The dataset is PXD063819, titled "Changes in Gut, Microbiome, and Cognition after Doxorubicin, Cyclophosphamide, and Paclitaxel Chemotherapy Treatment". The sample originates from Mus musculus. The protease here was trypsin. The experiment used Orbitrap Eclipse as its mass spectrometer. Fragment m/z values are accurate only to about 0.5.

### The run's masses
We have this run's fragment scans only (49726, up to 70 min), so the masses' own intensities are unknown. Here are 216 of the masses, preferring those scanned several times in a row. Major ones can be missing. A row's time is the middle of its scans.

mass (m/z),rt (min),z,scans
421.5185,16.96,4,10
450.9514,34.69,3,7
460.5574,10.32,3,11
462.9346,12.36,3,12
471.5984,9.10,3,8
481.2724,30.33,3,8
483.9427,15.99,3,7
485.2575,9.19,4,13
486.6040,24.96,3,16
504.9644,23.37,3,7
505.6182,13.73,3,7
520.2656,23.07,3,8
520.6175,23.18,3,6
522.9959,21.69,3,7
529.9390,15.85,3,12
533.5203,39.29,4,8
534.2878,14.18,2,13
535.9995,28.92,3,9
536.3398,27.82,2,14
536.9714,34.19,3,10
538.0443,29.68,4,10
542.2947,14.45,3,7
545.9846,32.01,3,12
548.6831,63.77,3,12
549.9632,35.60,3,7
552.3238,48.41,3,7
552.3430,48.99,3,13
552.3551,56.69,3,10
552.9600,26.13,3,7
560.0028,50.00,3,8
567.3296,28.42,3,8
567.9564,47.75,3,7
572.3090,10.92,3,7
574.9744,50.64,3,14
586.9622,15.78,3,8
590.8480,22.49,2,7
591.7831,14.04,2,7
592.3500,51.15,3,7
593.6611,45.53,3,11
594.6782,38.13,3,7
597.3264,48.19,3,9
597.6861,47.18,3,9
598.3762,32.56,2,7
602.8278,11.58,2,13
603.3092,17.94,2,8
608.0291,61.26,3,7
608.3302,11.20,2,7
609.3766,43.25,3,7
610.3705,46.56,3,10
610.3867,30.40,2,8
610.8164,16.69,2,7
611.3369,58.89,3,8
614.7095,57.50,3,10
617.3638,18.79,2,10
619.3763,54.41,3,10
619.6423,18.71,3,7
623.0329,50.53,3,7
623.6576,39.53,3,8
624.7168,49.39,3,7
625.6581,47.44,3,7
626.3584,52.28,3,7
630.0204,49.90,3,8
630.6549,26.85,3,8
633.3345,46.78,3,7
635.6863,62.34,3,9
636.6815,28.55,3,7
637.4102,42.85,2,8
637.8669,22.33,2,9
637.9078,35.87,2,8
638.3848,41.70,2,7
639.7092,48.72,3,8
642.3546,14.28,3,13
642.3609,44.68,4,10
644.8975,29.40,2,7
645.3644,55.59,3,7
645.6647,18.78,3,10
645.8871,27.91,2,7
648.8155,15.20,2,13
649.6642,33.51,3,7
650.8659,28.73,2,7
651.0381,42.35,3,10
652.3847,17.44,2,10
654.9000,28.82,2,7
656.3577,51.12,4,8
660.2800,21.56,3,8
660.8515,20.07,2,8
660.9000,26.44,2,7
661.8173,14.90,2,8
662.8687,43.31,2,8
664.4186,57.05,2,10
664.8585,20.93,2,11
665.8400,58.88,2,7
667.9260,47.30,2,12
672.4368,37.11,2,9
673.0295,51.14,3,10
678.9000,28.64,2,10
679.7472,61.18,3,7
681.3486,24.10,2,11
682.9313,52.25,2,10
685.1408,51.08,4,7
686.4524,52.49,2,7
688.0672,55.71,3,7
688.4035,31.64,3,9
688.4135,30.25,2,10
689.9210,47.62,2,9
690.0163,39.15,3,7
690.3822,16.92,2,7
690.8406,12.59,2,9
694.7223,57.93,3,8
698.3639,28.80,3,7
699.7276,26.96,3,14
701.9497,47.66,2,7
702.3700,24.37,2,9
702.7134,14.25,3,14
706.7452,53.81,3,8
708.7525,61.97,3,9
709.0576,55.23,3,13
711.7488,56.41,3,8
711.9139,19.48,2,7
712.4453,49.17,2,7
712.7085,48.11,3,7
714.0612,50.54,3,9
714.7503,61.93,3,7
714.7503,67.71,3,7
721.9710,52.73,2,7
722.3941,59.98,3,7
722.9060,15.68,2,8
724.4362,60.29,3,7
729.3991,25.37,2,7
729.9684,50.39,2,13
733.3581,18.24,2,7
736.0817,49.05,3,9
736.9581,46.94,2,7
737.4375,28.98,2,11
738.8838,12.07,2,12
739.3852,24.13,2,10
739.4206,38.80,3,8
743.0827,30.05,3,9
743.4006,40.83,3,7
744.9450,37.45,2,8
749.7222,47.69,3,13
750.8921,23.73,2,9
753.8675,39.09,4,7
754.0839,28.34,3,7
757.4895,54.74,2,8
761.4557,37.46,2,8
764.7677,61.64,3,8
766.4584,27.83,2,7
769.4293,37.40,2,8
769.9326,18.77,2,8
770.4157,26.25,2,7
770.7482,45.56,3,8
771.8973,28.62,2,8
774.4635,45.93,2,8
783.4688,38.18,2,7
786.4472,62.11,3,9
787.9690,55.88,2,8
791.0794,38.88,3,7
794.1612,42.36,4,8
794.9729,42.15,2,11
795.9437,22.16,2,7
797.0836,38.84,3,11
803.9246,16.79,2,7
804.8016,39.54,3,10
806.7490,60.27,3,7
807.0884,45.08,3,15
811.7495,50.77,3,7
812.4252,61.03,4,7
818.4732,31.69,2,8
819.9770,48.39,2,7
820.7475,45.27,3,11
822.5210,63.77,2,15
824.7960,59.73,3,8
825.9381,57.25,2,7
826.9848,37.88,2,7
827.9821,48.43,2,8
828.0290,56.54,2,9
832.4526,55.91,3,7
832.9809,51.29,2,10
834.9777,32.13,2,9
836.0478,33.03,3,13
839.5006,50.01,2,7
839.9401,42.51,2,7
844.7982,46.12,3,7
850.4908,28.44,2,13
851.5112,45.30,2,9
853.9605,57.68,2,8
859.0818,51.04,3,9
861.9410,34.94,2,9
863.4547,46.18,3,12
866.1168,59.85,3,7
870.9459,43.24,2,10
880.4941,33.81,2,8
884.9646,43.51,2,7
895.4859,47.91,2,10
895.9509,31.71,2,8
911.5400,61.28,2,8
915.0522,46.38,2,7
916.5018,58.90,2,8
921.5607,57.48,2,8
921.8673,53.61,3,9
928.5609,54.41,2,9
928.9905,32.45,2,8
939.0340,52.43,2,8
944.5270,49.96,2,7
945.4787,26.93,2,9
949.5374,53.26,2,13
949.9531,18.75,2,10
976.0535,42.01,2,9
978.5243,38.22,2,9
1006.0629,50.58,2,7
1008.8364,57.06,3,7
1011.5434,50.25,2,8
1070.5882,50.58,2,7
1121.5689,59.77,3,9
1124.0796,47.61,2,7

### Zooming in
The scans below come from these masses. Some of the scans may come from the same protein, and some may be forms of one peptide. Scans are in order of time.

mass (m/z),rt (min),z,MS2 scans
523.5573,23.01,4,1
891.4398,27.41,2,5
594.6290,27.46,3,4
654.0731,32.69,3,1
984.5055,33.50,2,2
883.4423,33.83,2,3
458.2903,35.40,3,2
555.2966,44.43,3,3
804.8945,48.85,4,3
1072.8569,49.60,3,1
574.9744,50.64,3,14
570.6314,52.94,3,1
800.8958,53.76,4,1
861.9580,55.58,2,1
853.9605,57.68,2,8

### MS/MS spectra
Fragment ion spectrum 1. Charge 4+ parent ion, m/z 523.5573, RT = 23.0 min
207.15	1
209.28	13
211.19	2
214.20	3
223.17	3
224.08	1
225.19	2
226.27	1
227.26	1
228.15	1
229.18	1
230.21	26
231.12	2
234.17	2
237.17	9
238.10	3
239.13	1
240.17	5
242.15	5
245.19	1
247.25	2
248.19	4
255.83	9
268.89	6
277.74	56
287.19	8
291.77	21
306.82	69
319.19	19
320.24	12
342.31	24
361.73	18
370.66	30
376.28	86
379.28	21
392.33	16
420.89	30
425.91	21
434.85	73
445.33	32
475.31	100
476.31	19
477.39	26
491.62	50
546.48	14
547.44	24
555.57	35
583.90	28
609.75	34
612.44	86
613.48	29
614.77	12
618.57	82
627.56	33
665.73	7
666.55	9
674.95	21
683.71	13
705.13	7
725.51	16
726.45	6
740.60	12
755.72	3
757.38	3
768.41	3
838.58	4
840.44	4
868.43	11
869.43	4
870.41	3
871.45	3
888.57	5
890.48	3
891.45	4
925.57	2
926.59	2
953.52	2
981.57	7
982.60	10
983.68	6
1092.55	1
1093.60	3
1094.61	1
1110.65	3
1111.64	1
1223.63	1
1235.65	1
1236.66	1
Peak annotations:
291.77  b3²⁺
306.82  y3²⁺
342.31  b4²⁺
370.66  b5²⁺
376.28  y1
434.85  b6²⁺
445.33  b2
475.31  y2
476.31  y2 iso1
491.62  b7²⁺ or y7²⁺
546.48  b8-H2O²⁺
555.57  b8²⁺
583.90  b9²⁺
612.44  y3
613.48  y3 iso1
618.57  b10-H2O²⁺
627.56  b10²⁺
674.95  b11-H2O²⁺
705.13  y11²⁺
725.51  y4
726.45  y4 iso1
740.60  b12²⁺ or b5
755.72  y12²⁺
838.58  y5
840.44  a6
868.43  b6
869.43  b6 iso1
925.57  y6
981.57  b7
982.60  y7
983.68  y7 iso1
1110.65  y8
1111.64  y8 iso1
Ranking:
* (+229.16)-NTHTGQIQGSLIHVK(+229.16) (very strong)
Protein: Acylcarnitine hydrolase (Ces2c, Q91WG0)

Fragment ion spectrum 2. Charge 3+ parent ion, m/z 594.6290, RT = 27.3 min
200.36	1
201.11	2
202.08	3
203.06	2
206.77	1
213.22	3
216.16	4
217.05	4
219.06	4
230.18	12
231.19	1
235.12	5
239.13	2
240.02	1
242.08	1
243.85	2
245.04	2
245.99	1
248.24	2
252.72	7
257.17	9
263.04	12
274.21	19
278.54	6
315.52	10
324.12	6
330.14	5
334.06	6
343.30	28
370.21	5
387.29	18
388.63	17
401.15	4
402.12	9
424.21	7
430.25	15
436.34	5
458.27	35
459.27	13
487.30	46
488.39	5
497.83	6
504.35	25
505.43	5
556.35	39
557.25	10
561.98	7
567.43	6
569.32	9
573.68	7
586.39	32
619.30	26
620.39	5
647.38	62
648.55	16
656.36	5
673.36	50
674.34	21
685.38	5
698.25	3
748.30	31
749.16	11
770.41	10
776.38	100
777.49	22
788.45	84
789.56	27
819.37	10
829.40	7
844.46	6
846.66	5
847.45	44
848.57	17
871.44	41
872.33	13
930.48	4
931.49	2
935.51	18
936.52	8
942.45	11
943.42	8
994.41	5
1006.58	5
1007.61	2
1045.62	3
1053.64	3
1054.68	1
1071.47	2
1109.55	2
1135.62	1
Peak annotations:
257.17  y2-NH3
274.21  y2
343.30  b1
387.29  y3
430.25  b2
458.27  y4
459.27  y4 iso1
487.30  b3
488.39  b3 iso1
497.83  b7²⁺
569.32  y5-NH3
586.39  y5
647.38  b4
656.36  y6-NH3
673.36  y6
674.34  y6 iso1
770.41  y7-H2O
776.38  b5
777.49  b5 iso1
788.45  y7
789.56  y7 iso1
829.40  b6-H2O
847.45  b6
848.57  b6 iso1
935.51  y8
936.52  y8 iso1
994.41  b7
1006.58  y9
1007.61  y9 iso1
1109.55  b8
1135.62  y10
Ranking:
* (+229.16)-LSGC(+57.02)EAM(+15.99)DSQALVR (very strong)
Protein: Acylcarnitine hydrolase (Ces2c, Q91WG0)

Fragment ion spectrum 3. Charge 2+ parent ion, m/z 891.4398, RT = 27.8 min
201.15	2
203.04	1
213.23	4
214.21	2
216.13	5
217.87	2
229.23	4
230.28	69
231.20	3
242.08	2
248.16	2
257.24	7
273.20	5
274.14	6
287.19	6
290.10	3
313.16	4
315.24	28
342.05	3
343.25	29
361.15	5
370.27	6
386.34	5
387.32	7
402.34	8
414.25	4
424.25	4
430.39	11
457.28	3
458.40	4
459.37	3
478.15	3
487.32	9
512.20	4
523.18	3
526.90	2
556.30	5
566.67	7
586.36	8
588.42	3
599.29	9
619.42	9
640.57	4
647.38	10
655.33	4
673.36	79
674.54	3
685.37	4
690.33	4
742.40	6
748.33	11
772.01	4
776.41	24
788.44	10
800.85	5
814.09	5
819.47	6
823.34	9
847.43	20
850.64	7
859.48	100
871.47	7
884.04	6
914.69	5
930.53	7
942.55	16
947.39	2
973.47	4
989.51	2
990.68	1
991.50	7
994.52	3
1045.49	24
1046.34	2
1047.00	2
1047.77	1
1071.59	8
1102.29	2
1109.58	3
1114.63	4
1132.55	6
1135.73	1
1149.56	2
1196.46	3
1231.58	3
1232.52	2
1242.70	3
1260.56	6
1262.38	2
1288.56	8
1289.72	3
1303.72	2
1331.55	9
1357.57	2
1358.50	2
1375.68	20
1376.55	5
Same neutral mass as scan 2, in a different charge state and at about the same time. Shared peaks include scan 2's b7, b8, y2, y3, y4, y5, y6 and y7.
Peak annotations:
257.24  y2-NH3
274.14  y2
315.24  a1
343.25  b1
370.27  y3-NH3
387.32  y3
402.34  a2
430.39  b2
458.40  y4
487.32  b3
586.36  y5
619.42  a4
647.38  b4
655.33  y6-H2O
673.36  y6
674.54  y6 iso1
748.33  a5
776.41  b5
788.44  y7
819.47  a6
847.43  b6
989.51  y9-NH3
994.52  b7
1109.58  b8
1196.46  b9
Ranking:
* (+229.16)-LSGC(+57.02)EAM(+15.99)DSQALVR (very strong)
Protein: Acylcarnitine hydrolase (Ces2c, Q91WG0)

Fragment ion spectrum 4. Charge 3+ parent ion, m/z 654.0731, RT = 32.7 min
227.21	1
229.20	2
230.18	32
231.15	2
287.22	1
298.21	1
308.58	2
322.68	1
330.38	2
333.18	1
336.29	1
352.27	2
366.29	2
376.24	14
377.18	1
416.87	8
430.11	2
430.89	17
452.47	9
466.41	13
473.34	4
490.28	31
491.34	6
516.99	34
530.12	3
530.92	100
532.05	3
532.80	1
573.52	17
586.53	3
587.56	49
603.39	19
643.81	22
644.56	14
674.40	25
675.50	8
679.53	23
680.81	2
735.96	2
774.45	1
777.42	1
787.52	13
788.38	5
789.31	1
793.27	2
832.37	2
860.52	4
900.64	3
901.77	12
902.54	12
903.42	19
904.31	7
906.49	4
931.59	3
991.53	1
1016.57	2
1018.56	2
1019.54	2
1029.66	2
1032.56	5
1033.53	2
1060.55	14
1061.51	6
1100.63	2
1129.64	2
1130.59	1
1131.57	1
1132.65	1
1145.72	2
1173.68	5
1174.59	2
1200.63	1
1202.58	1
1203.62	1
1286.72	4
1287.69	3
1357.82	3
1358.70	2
Peak annotations:
366.29  b3²⁺
376.24  y1
377.18  y1 iso1
430.89  b4²⁺
466.41  b5²⁺
473.34  y2-NH3
490.28  y2
491.34  y2 iso1
530.92  b6²⁺
587.56  b7²⁺
603.39  y3
643.81  b8²⁺
674.40  y4
675.50  y4 iso1
679.53  b9²⁺
735.96  b10²⁺
787.52  y5
788.38  y5 iso1
860.52  b4
900.64  y6
931.59  b5
1029.66  y7
1060.55  b6
1061.51  b6 iso1
1100.63  y8
1173.68  b7
1174.59  b7 iso1
1286.72  b8
1287.69  b8 iso1
1357.82  b9
1358.70  b9 iso1
Ranking:
* (+229.16)-GK(+229.16)SEAEILAINK(+229.16) (very strong)
Protein: Acylcarnitine hydrolase (Ces2c, Q91WG0)

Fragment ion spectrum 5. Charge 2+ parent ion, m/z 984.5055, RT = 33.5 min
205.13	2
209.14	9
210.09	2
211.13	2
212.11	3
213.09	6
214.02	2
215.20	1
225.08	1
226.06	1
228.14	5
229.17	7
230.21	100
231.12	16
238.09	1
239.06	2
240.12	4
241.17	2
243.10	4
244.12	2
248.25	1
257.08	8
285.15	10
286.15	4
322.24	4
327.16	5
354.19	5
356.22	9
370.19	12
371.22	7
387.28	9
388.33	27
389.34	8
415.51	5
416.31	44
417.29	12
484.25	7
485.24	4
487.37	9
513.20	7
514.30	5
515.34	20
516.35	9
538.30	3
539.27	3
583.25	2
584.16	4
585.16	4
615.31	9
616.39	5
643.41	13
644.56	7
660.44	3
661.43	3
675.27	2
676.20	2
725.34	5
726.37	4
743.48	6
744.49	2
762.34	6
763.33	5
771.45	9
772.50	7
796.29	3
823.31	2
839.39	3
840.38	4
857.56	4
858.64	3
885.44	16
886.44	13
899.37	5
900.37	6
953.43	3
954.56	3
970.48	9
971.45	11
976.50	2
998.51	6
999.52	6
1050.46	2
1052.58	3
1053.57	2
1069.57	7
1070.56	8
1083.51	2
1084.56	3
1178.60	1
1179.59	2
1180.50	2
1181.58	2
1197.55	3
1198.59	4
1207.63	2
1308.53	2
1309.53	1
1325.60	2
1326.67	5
Peak annotations:
370.19  y3-NH3
387.28  y3
388.33  a1
416.31  b1
417.29  b1 iso1
484.25  y4-NH3
487.37  a2
515.34  b2
516.35  b2 iso1
615.31  y6
616.39  y6 iso1
643.41  b3
644.56  b3 iso1
743.48  a4
762.34  y7
771.45  b4
857.56  a5
885.44  b5
899.37  y8
953.43  y9-NH3
970.48  y9
998.51  b6
1052.58  b7-NH3
1069.57  b7
1083.51  y10
1179.59  y11-H2O
1180.50  y11-NH3
1197.55  y11
Ranking:
* (+229.16)-WVQQNIAHFGGNPDR (very strong)
Protein: Acylcarnitine hydrolase (Ces2c, Q91WG0)

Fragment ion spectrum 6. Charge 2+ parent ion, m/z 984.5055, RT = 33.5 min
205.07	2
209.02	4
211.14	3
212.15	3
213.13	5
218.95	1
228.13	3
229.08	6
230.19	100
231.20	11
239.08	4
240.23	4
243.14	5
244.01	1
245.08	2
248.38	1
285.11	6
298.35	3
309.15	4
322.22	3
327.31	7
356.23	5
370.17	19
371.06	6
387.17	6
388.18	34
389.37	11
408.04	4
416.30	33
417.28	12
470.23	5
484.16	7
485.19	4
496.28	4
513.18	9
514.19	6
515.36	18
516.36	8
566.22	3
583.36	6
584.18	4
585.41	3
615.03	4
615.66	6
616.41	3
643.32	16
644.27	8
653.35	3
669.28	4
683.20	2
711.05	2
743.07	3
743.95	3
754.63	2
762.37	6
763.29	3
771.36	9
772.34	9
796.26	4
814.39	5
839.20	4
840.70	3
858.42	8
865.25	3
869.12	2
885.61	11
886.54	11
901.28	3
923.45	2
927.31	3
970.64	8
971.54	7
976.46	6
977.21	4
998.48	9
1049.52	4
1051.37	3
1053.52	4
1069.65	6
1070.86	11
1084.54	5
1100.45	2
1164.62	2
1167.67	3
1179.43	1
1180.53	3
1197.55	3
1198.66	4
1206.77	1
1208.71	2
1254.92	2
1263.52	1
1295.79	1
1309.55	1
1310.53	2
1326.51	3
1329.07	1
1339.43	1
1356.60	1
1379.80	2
The same precursor as scan 5 and at about the same time. Recurring here: scan 5's b3, b4, b5, b6, b7, y3, y7 and y11.
Peak annotations:
370.17  y3-NH3
371.06  y3-NH3 iso1
387.17  y3
388.18  a1
416.30  b1
417.28  b1 iso1
484.16  y4-NH3
515.36  b2
516.36  b2 iso1
643.32  b3
644.27  b3 iso1
762.37  y7
763.29  y7 iso1
771.36  b4
885.61  b5
998.48  b6
1069.65  b7
1180.53  y11-NH3
1197.55  y11
Ranking:
* (+229.16)-WVQQNIAHFGGNPDR (very strong)
Protein: Acylcarnitine hydrolase (Ces2c, Q91WG0)

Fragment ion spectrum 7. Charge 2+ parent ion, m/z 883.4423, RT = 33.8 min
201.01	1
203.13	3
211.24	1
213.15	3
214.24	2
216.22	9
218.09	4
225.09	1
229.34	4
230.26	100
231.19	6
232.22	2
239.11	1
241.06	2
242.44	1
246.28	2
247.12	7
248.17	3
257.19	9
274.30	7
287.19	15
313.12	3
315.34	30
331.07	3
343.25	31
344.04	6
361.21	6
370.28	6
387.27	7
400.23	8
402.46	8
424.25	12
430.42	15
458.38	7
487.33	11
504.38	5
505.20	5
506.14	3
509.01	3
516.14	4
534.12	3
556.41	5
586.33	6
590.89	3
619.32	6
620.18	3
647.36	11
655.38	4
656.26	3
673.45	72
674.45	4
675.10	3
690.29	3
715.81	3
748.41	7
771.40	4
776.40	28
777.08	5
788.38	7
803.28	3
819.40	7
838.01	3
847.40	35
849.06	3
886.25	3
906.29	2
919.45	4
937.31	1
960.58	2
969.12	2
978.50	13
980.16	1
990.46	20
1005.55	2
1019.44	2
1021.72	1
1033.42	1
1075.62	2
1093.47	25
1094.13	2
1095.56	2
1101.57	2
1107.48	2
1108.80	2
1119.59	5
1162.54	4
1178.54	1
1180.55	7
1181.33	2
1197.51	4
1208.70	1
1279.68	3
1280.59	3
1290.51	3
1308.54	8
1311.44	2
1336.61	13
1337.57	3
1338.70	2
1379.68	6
Compared with scan 3, this peptide measures about 15.99 Da lighter. The peaks in common include that scan's b5, b6, y2, y3, y4, y5, y6 and y7. Moved by the same mass: that scan's b7 to 978.50, b8 to 1093.47, b9 to 1180.55.
Peak annotations:
257.19  y2-NH3
274.30  y2
315.34  a1
343.25  b1
370.28  y3-NH3
387.27  y3
430.42  b2
458.38  y4
487.33  b3
586.33  y5
619.32  a4
647.36  b4
655.38  y6-H2O
673.45  y6
674.45  y6 iso1
748.41  a5
771.40  y7-NH3
776.40  b5
788.38  y7
819.40  a6
847.40  b6
919.45  y8
978.50  b7
990.46  y9
1093.47  b8
1101.57  y10-H2O
1119.59  y10
1162.54  b9-H2O
1180.55  b9
1279.68  y11
1280.59  a10
1290.51  b10-H2O
1308.54  b10
1336.61  y12
1337.57  y12 iso1
1379.68  b11
Ranking:
* (+229.16)-LSGC(+57.02)EAMDSQALVR (very strong)
Protein: Acylcarnitine hydrolase (Ces2c, Q91WG0)

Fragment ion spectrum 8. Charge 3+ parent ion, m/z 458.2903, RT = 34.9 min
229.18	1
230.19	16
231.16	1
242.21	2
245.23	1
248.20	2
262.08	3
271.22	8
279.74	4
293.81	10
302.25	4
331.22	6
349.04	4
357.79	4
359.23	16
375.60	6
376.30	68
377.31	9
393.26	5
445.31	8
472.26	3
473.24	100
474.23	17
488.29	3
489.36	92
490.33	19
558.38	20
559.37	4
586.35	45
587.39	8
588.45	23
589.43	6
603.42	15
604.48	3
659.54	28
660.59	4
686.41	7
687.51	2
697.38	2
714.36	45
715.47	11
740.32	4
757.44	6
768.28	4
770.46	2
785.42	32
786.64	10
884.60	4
Peak annotations:
293.81  b3²⁺
331.22  a1
357.79  b4²⁺
359.23  b1
376.30  y1
377.31  y1 iso1
393.26  b5²⁺
445.31  a2
473.24  b2
474.23  b2 iso1
489.36  y2
490.33  y2 iso1
558.38  a3
586.35  b3
587.39  b3 iso1
588.45  y3
589.43  y3 iso1
659.54  y4
660.59  y4 iso1
714.36  b4
715.47  b4 iso1
770.46  y5-NH3
785.42  b5
884.60  b6
Ranking:
* (+229.16)-ENLQAVLK(+229.16) (very strong)
Protein: Acylcarnitine hydrolase (Ces2c, Q91WG0)

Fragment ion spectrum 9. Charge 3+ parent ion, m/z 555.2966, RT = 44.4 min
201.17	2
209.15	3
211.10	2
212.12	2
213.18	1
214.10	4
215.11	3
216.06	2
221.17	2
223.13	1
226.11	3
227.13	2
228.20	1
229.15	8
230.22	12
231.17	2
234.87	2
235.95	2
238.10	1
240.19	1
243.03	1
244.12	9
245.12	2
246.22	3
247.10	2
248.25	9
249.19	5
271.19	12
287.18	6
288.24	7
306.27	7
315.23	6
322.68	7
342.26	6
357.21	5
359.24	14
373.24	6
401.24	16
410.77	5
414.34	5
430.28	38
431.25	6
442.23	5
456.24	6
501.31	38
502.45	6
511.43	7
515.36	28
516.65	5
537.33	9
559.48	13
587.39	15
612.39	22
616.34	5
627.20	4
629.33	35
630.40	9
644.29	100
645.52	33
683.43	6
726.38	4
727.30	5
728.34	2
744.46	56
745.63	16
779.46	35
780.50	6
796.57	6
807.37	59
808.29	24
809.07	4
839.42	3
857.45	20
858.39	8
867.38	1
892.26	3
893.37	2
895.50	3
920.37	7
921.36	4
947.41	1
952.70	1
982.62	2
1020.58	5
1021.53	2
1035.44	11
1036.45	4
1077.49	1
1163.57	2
Peak annotations:
271.19  y2-NH3
287.18  b1
288.24  y2
315.23  y6²⁺
342.26  y3-NH3
359.24  y3
401.24  b2
430.28  y4
431.25  y4 iso1
501.31  y5
502.45  y5 iso1
587.39  b3
612.39  y6-NH3
616.34  a4
629.33  y6
630.40  y6 iso1
644.29  b4
726.38  y7-H2O
744.46  y7
807.37  b5
808.29  b5 iso1
839.42  y8-H2O
857.45  y8
858.39  y8 iso1
1020.58  y9
1021.53  y9 iso1
1035.44  b7
1036.45  b7 iso1
1163.57  b8
Ranking:
* (+229.16)-GNWGYLDQAAALR (very strong)
Protein: Acylcarnitine hydrolase (Ces2c, Q91WG0)

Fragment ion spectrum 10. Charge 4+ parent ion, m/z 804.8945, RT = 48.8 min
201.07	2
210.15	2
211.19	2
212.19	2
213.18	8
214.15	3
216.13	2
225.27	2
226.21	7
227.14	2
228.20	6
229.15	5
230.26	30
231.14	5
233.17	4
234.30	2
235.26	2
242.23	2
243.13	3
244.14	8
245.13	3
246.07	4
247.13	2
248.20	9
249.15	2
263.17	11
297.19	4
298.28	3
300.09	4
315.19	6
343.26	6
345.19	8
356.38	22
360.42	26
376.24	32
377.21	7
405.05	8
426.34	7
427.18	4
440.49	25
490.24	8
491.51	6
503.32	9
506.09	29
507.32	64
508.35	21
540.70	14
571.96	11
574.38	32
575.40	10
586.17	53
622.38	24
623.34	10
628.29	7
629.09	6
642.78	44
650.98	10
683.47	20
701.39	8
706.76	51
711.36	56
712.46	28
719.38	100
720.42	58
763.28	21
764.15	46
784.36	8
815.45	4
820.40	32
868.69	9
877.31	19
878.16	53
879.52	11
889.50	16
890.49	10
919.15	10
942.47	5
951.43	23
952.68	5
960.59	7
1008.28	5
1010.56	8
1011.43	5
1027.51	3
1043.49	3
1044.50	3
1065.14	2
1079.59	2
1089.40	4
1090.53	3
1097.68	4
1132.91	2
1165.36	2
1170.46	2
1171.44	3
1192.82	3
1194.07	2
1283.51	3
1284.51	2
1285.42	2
Peak annotations:
345.19  b1
356.38  b5²⁺
360.42  y4²⁺
376.24  y1
377.21  y1 iso1
440.49  b7²⁺
503.32  b3
506.09  b8²⁺
507.32  y2
508.35  y2 iso1
574.38  b4
575.40  b4 iso1
586.17  b9²⁺
622.38  y3
623.34  y3 iso1
642.78  b10²⁺
701.39  y4-H2O
706.76  b11²⁺
711.36  b5
712.46  b5 iso1
719.38  y4
720.42  y4 iso1
763.28  b12²⁺
815.45  y5-NH3
877.31  b14²⁺
879.52  b7
889.50  y6
890.49  y6 iso1
960.59  y7
1010.56  b8
1011.43  b8 iso1
1170.46  b9
1283.51  b10
1284.51  b10 iso1
Ranking:
* (+229.16)-DGTAHPAMC(+57.02)LQNLDM(+15.99)LNEAGLPDMK(+229.16) (very strong)
Protein: Acylcarnitine hydrolase (Ces2c, Q91WG0)

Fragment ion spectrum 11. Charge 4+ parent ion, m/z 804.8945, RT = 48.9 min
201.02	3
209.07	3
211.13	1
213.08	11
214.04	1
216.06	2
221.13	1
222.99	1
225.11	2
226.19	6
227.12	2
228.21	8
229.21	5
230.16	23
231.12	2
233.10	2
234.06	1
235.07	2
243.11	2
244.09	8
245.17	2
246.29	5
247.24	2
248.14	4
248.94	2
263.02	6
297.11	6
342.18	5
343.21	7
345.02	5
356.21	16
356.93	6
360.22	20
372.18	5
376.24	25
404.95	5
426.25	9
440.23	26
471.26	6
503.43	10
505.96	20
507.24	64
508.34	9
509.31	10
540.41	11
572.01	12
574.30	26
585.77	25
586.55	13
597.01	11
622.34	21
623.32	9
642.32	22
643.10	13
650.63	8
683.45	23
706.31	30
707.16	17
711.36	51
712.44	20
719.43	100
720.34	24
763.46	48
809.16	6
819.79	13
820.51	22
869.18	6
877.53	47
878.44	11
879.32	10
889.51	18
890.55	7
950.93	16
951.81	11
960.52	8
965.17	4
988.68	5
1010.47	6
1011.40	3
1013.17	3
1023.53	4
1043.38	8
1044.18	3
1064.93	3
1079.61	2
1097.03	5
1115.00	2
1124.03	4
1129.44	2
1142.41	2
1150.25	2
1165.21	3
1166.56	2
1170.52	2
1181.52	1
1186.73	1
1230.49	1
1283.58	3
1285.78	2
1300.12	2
The same precursor as scan 10 and at about the same time. The peaks in common include scan 10's b14²⁺, y1, y2, y3, y4, y4²⁺, y6 and y7.
Peak annotations:
356.21  b5²⁺
360.22  y4²⁺
376.24  y1
440.23  b7²⁺
505.96  b8²⁺
507.24  y2
508.34  y2 iso1
574.30  b4
585.77  b9²⁺
622.34  y3
623.32  y3 iso1
642.32  b10²⁺
706.31  b11²⁺
711.36  b5
712.44  b5 iso1
719.43  y4
720.34  y4 iso1
763.46  b12²⁺
819.79  b13²⁺
877.53  b14²⁺
889.51  y6
890.55  y6 iso1
950.93  b15²⁺
960.52  y7
1010.47  b8
1011.40  b8 iso1
1170.52  b9
1283.58  b10
Ranking:
* (+229.16)-DGTAHPAMC(+57.02)LQNLDM(+15.99)LNEAGLPDMK(+229.16) (very strong)
Protein: Acylcarnitine hydrolase (Ces2c, Q91WG0)

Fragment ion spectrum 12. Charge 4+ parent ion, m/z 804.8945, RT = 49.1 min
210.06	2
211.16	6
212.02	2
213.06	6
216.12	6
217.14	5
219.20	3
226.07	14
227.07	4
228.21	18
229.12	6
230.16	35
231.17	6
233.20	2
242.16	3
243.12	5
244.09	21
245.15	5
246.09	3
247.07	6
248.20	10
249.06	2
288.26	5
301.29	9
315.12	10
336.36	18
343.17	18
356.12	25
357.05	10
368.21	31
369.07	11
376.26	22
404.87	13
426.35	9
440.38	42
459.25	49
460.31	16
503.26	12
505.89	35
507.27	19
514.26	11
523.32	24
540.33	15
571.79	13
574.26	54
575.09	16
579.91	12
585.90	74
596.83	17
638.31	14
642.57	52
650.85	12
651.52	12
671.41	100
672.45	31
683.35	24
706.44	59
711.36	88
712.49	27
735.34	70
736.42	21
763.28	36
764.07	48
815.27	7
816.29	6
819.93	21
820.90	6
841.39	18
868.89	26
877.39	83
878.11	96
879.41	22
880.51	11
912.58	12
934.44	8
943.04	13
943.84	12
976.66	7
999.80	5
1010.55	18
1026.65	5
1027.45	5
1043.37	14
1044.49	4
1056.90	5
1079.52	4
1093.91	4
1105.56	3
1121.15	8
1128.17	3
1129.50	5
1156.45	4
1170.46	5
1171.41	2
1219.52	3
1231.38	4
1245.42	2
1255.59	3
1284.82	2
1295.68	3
Same precursor as scan 10 and at about the same time. A modification may sit on another residue here, which would move the fragments between the two sites. Recurring here: scan 10's b8²⁺, b9, b9²⁺, b10²⁺, b11²⁺, b12²⁺, b14²⁺ and y1.
Peak annotations:
356.12  b5²⁺
368.21  y4²⁺
376.26  y1
404.87  b6²⁺
440.38  b7²⁺
503.26  b3
505.89  b8²⁺
523.32  y2
574.26  b4
575.09  b4 iso1
585.90  b9²⁺
638.31  y3
642.57  b10²⁺
683.35  a5
706.44  b11²⁺
711.36  b5
712.49  b5 iso1
735.34  y4
736.42  y4 iso1
763.28  b12²⁺
819.93  b13²⁺
868.89  b14-NH3²⁺ or b14-H2O²⁺
877.39  b14²⁺
879.41  b7
880.51  b7 iso1
943.04  b15²⁺
1010.55  b8
1105.56  y8
1121.15  b18²⁺
1156.45  b19²⁺
1170.46  b9
1171.41  b9 iso1
1219.52  y9
1255.59  a10
Ranking:
* (+229.16)-DGTAHPAMC(+57.02)LQNLDMLNEAGLPDM(+15.99)K(+229.16) (very strong)
Protein: Acylcarnitine hydrolase (Ces2c, Q91WG0)

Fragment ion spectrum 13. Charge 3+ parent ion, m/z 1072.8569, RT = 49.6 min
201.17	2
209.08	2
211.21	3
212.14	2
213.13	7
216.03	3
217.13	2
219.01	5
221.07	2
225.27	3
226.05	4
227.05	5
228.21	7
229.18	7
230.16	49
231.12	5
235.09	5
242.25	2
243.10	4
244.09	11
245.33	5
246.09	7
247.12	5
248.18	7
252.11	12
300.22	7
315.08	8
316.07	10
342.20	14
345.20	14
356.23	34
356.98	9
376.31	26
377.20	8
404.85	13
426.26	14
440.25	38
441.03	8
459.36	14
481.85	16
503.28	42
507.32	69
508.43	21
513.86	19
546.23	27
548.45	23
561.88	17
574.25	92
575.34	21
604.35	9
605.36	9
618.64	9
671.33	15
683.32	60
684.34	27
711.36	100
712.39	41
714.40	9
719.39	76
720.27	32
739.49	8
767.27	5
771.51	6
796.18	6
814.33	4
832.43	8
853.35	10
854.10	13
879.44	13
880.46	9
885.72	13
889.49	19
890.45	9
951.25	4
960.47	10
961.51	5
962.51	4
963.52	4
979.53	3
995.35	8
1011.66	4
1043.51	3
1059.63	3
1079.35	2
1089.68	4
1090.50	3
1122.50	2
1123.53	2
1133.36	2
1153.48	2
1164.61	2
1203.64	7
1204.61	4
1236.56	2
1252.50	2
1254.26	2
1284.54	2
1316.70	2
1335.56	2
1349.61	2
Same neutral mass as scan 10, at another charge. A modification may sit on another residue here, which would move the fragments between the two sites. The peaks in common include scan 10's b5²⁺, b7, b7²⁺, y1, y2, y4, y6 and y7.
Peak annotations:
252.11  b3²⁺
345.20  b1
356.23  b5²⁺
376.31  y1
377.20  y1 iso1
404.85  b6²⁺
440.25  b7²⁺
503.28  b3
507.32  y2
508.43  y2 iso1
513.86  b8²⁺
574.25  b4
575.34  b4 iso1
604.35  y3-H2O
605.36  y3-NH3
711.36  b5
712.39  b5 iso1
714.40  b11²⁺
719.39  y4
720.27  y4 iso1
771.51  b12²⁺
832.43  y5
879.44  b7
880.46  b7 iso1
885.72  b14²⁺
889.49  y6
890.45  y6 iso1
960.47  y7
961.51  y7 iso1
1089.68  y8
1090.50  y8 iso1
1164.61  b19²⁺
1203.64  y9
1204.61  y9 iso1
1316.70  y10
Ranking:
* (+229.16)-DGTAHPAM(+15.99)C(+57.02)LQNLDMLNEAGLPDMK(+229.16) (very strong)
Protein: Acylcarnitine hydrolase (Ces2c, Q91WG0)

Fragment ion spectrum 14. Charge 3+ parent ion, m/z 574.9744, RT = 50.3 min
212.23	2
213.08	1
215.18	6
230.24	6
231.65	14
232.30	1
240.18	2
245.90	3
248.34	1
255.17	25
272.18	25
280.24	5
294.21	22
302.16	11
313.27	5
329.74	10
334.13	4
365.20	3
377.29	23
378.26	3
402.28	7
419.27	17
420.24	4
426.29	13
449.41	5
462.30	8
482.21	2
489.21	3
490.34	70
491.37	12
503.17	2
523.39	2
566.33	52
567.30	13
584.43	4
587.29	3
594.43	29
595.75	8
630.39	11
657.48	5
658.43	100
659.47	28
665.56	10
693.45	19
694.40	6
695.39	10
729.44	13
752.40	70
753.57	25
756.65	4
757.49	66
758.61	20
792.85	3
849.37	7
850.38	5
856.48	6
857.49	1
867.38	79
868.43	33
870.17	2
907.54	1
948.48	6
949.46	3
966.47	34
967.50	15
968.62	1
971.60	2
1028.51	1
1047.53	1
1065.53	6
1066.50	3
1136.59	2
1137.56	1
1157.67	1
Peak annotations:
255.17  y2-NH3
272.18  y2
294.21  b3²⁺
329.74  b4²⁺
402.28  y3-NH3
419.27  y3
420.24  y3 iso1
462.30  a2
490.34  b2
491.37  b2 iso1
566.33  y4
567.30  y4 iso1
587.29  b3
630.39  a4
658.43  b4
659.47  b4 iso1
695.39  y5
729.44  a5
752.40  y6
753.57  y6 iso1
757.49  b5
758.61  b5 iso1
856.48  b6
857.49  b6 iso1
867.38  y7
868.43  y7 iso1
948.48  y8-H2O
966.47  y8
967.50  y8 iso1
971.60  b7
1065.53  y9
1066.50  y9 iso1
1136.59  y10
1137.56  y10 iso1
1157.67  b9
Ranking:
* (+229.16)-M(+15.99)IPAVVDGEFFPR (very strong)
Protein: Acylcarnitine hydrolase (Ces2c, Q91WG0)

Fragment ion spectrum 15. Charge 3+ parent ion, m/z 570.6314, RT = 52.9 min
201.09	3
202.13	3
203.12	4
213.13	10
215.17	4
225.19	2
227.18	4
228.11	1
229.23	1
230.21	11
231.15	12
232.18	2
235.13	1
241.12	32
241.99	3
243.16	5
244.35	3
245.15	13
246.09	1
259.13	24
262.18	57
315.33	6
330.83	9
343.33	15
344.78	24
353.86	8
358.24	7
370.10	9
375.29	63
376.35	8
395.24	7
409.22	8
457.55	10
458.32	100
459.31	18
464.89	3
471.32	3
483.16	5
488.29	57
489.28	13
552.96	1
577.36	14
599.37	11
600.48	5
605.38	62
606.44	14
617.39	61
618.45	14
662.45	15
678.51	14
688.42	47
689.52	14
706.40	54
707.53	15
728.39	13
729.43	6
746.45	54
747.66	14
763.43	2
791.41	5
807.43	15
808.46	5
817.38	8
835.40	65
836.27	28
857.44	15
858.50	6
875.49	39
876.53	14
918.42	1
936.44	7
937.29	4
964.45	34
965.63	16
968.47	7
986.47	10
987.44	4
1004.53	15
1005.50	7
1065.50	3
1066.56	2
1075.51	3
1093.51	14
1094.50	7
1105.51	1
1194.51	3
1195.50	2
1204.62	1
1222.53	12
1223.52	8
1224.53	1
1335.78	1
Peak annotations:
245.15  y2-NH3 or y4²⁺
262.18  y2
315.33  a1
343.33  b1
358.24  y3-NH3
375.29  y3
376.35  y3 iso1
458.32  b2
459.31  b2 iso1
471.32  y4-NH3
488.29  y4
489.28  y4 iso1
577.36  a3
599.37  y5-H2O
600.48  y5-H2O iso1
605.38  b3
606.44  b3 iso1
617.39  y5
618.45  y5 iso1
688.42  b4-H2O
689.52  b4-H2O iso1
706.40  b4
707.53  b4 iso1
728.39  y6-H2O
746.45  y6
807.43  a5
817.38  b5-H2O
835.40  b5
836.27  b5 iso1
857.44  y7-H2O
858.50  y7-H2O iso1
875.49  y7
876.53  y7 iso1
964.45  b6
965.63  b6 iso1
986.47  y8-H2O
1004.53  y8
1005.50  y8 iso1
1075.51  b7-H2O
1093.51  b7
1094.50  b7 iso1
1105.51  y9
1222.53  b8
1223.52  b8 iso1
Ranking:
* (+229.16)-LDFTEEEELLSR (very strong)
Protein: Acylcarnitine hydrolase (Ces2c, Q91WG0)

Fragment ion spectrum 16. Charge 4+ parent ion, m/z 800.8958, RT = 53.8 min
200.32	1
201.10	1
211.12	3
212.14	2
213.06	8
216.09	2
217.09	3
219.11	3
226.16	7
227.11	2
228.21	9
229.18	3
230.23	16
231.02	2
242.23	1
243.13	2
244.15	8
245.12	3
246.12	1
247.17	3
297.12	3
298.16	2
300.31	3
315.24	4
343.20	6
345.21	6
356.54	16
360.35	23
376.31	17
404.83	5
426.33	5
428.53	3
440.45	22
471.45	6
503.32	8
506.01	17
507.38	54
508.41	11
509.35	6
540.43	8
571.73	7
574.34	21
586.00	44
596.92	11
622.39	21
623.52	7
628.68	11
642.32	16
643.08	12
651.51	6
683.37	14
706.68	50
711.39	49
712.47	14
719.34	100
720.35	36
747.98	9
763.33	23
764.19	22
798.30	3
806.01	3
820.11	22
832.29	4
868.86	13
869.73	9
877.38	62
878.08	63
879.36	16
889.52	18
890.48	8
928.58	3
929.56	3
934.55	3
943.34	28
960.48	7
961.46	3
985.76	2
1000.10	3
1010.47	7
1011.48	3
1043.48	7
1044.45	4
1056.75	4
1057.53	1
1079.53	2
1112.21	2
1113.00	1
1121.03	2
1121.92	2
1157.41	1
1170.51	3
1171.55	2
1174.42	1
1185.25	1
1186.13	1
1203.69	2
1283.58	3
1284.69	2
Compared with scan 13, this peptide measures about 15.99 Da lighter. Shared peaks include that scan's b7, b7²⁺, y1, y2, y4, y6, y7 and y9. Moved by the same mass, divided by the ion's charge: scan 13's b8²⁺ to 506.01, b11²⁺ to 706.68, b12²⁺ to 763.33, b14²⁺ to 877.38.
Peak annotations:
345.21  b1
356.54  b5²⁺
360.35  y4²⁺
376.31  y1
404.83  b6²⁺
440.45  b7²⁺
503.32  b3
506.01  b8²⁺
507.38  y2
508.41  y2 iso1
574.34  b4
586.00  b9²⁺
622.39  y3
623.52  y3 iso1
642.32  b10²⁺
683.37  a5
706.68  b11²⁺
711.39  b5
712.47  b5 iso1
719.34  y4
720.35  y4 iso1
763.33  b12²⁺
820.11  b13²⁺
877.38  b14²⁺
879.36  b7
889.52  y6
890.48  y6 iso1
943.34  b15²⁺
960.48  y7
961.46  y7 iso1
1010.47  b8
1011.48  b8 iso1
1056.75  b17²⁺
1170.51  b9
1171.55  b9 iso1
1203.69  y9
1283.58  b10
1284.69  b10 iso1
Ranking:
* (+229.16)-DGTAHPAMC(+57.02)LQNLDMLNEAGLPDMK(+229.16) (very strong)
Protein: Acylcarnitine hydrolase (Ces2c, Q91WG0)

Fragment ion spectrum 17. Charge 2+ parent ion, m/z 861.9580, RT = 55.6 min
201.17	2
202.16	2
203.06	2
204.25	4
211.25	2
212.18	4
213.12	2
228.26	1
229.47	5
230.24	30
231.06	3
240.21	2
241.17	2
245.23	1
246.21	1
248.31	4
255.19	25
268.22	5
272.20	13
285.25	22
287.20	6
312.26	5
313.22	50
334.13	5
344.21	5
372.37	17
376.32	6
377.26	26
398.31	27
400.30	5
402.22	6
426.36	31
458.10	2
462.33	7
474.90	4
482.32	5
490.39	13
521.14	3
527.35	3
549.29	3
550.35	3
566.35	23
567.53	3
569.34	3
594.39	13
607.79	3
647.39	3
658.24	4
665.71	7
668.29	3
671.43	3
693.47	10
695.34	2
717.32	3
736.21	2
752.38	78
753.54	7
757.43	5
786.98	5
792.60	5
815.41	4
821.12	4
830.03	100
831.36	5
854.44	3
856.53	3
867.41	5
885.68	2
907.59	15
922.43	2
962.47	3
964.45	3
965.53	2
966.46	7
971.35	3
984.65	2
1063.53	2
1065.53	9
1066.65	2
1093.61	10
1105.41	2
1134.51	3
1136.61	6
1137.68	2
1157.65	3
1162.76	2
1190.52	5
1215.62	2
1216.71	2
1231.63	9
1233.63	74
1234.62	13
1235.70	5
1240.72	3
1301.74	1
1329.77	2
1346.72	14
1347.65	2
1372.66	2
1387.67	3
Same neutral mass as scan 14, in a different charge state, but 5 min later. Shared peaks include that scan's y2, y4, y5, y6, y7, y8, y9 and y10.
Peak annotations:
255.19  y2-NH3
272.20  y2
377.26  b1
402.22  y3-NH3
462.33  a2
490.39  b2
549.29  y4-NH3
566.35  y4
567.53  y4 iso1
569.34  b3-H2O
695.34  y5
752.38  y6
753.54  y6 iso1
757.43  b5
856.53  b6
867.41  y7
966.46  y8
1065.53  y9
1066.65  y9 iso1
1136.61  y10
1137.68  y10 iso1
1157.65  b9
1215.62  y11-H2O
1216.71  y11-H2O iso1
1233.63  y11
1234.62  y11 iso1
1346.72  y12
1347.65  y12 iso1
Ranking:
* (+229.16)-M(+15.99)IPAVVDGEFFPR (very strong)
Protein: Acylcarnitine hydrolase (Ces2c, Q91WG0)

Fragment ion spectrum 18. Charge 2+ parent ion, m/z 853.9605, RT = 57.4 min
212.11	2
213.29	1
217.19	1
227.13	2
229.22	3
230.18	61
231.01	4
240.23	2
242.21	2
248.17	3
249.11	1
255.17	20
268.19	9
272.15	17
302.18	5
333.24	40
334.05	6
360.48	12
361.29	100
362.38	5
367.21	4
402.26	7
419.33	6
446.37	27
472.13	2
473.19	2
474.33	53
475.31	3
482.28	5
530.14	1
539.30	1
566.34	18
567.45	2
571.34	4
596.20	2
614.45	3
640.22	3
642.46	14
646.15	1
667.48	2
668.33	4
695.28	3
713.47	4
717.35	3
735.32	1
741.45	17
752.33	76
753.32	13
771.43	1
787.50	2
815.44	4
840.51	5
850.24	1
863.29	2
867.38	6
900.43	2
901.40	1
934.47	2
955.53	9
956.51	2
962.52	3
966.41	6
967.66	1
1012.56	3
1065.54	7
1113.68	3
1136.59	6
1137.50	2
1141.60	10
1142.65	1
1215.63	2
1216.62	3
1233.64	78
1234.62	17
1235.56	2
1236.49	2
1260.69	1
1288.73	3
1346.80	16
Compared with scan 14, the neutral mass is about 15.99 Da lighter. The peaks in common include scan 14's y3, y4, y5, y6, y7, y8, y9 and y10. Shifted by that mass: that scan's b2 to 474.33, b3 to 571.34, b4 to 642.46, b5 to 741.45, b6 to 840.51.
Peak annotations:
255.17  y2-NH3
272.15  y2
333.24  a1
361.29  b1
362.38  b1 iso1
402.26  y3-NH3
419.33  y3
446.37  a2
474.33  b2
475.31  b2 iso1
566.34  y4
567.45  y4 iso1
571.34  b3
614.45  a4
642.46  b4
695.28  y5
713.47  a5
741.45  b5
752.33  y6
753.32  y6 iso1
840.51  b6
867.38  y7
955.53  b7
956.51  b7 iso1
966.41  y8
1012.56  b8
1065.54  y9
1113.68  a9
1136.59  y10
1137.50  y10 iso1
1141.60  b9
1142.65  b9 iso1
1216.62  y11-NH3
1233.64  y11
1234.62  y11 iso1
1288.73  b10
1346.80  y12
Ranking:
* (+229.16)-MIPAVVDGEFFPR (very strong)
Protein: Acylcarnitine hydrolase (Ces2c, Q91WG0)

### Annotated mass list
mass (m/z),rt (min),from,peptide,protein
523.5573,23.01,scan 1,(+229.16)-NTHTGQIQGSLIHVK(+229.16),Ces2c
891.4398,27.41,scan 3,(+229.16)-LSGC(+57.02)EAM(+15.99)DSQALVR,Ces2c
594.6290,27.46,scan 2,(+229.16)-LSGC(+57.02)EAM(+15.99)DSQALVR,Ces2c
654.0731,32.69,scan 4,(+229.16)-GK(+229.16)SEAEILAINK(+229.16),Ces2c
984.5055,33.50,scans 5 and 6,(+229.16)-WVQQNIAHFGGNPDR,Ces2c
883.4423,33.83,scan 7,(+229.16)-LSGC(+57.02)EAMDSQALVR,Ces2c
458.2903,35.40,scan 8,(+229.16)-ENLQAVLK(+229.16),Ces2c
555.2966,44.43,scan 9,(+229.16)-GNWGYLDQAAALR,Ces2c
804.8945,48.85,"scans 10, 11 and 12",(+229.16)-DGTAHPAMC(+57.02)LQNLDM(+15.99)LNEAGLPDMK(+229.16),Ces2c
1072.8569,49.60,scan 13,(+229.16)-DGTAHPAM(+15.99)C(+57.02)LQNLDMLNEAGLPDMK(+229.16),Ces2c
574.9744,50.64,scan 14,(+229.16)-M(+15.99)IPAVVDGEFFPR,Ces2c
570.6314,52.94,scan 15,(+229.16)-LDFTEEEELLSR,Ces2c
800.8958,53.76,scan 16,(+229.16)-DGTAHPAMC(+57.02)LQNLDMLNEAGLPDMK(+229.16),Ces2c
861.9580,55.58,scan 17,(+229.16)-M(+15.99)IPAVVDGEFFPR,Ces2c
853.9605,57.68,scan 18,(+229.16)-MIPAVVDGEFFPR,Ces2c

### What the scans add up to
- Scans 1, 2, 3, 4, 5, 6, 7, 8, 9, 10, 11, 12, 13, 14, 15, 16, 17 and 18: 9 peptides of Acylcarnitine hydrolase (Ces2c, Q91WG0). These scans cover residues 37-51, 89-113, 196-223, 279-292, 296-307, 311-323, 368-375 and 476-487 of its 561 residues.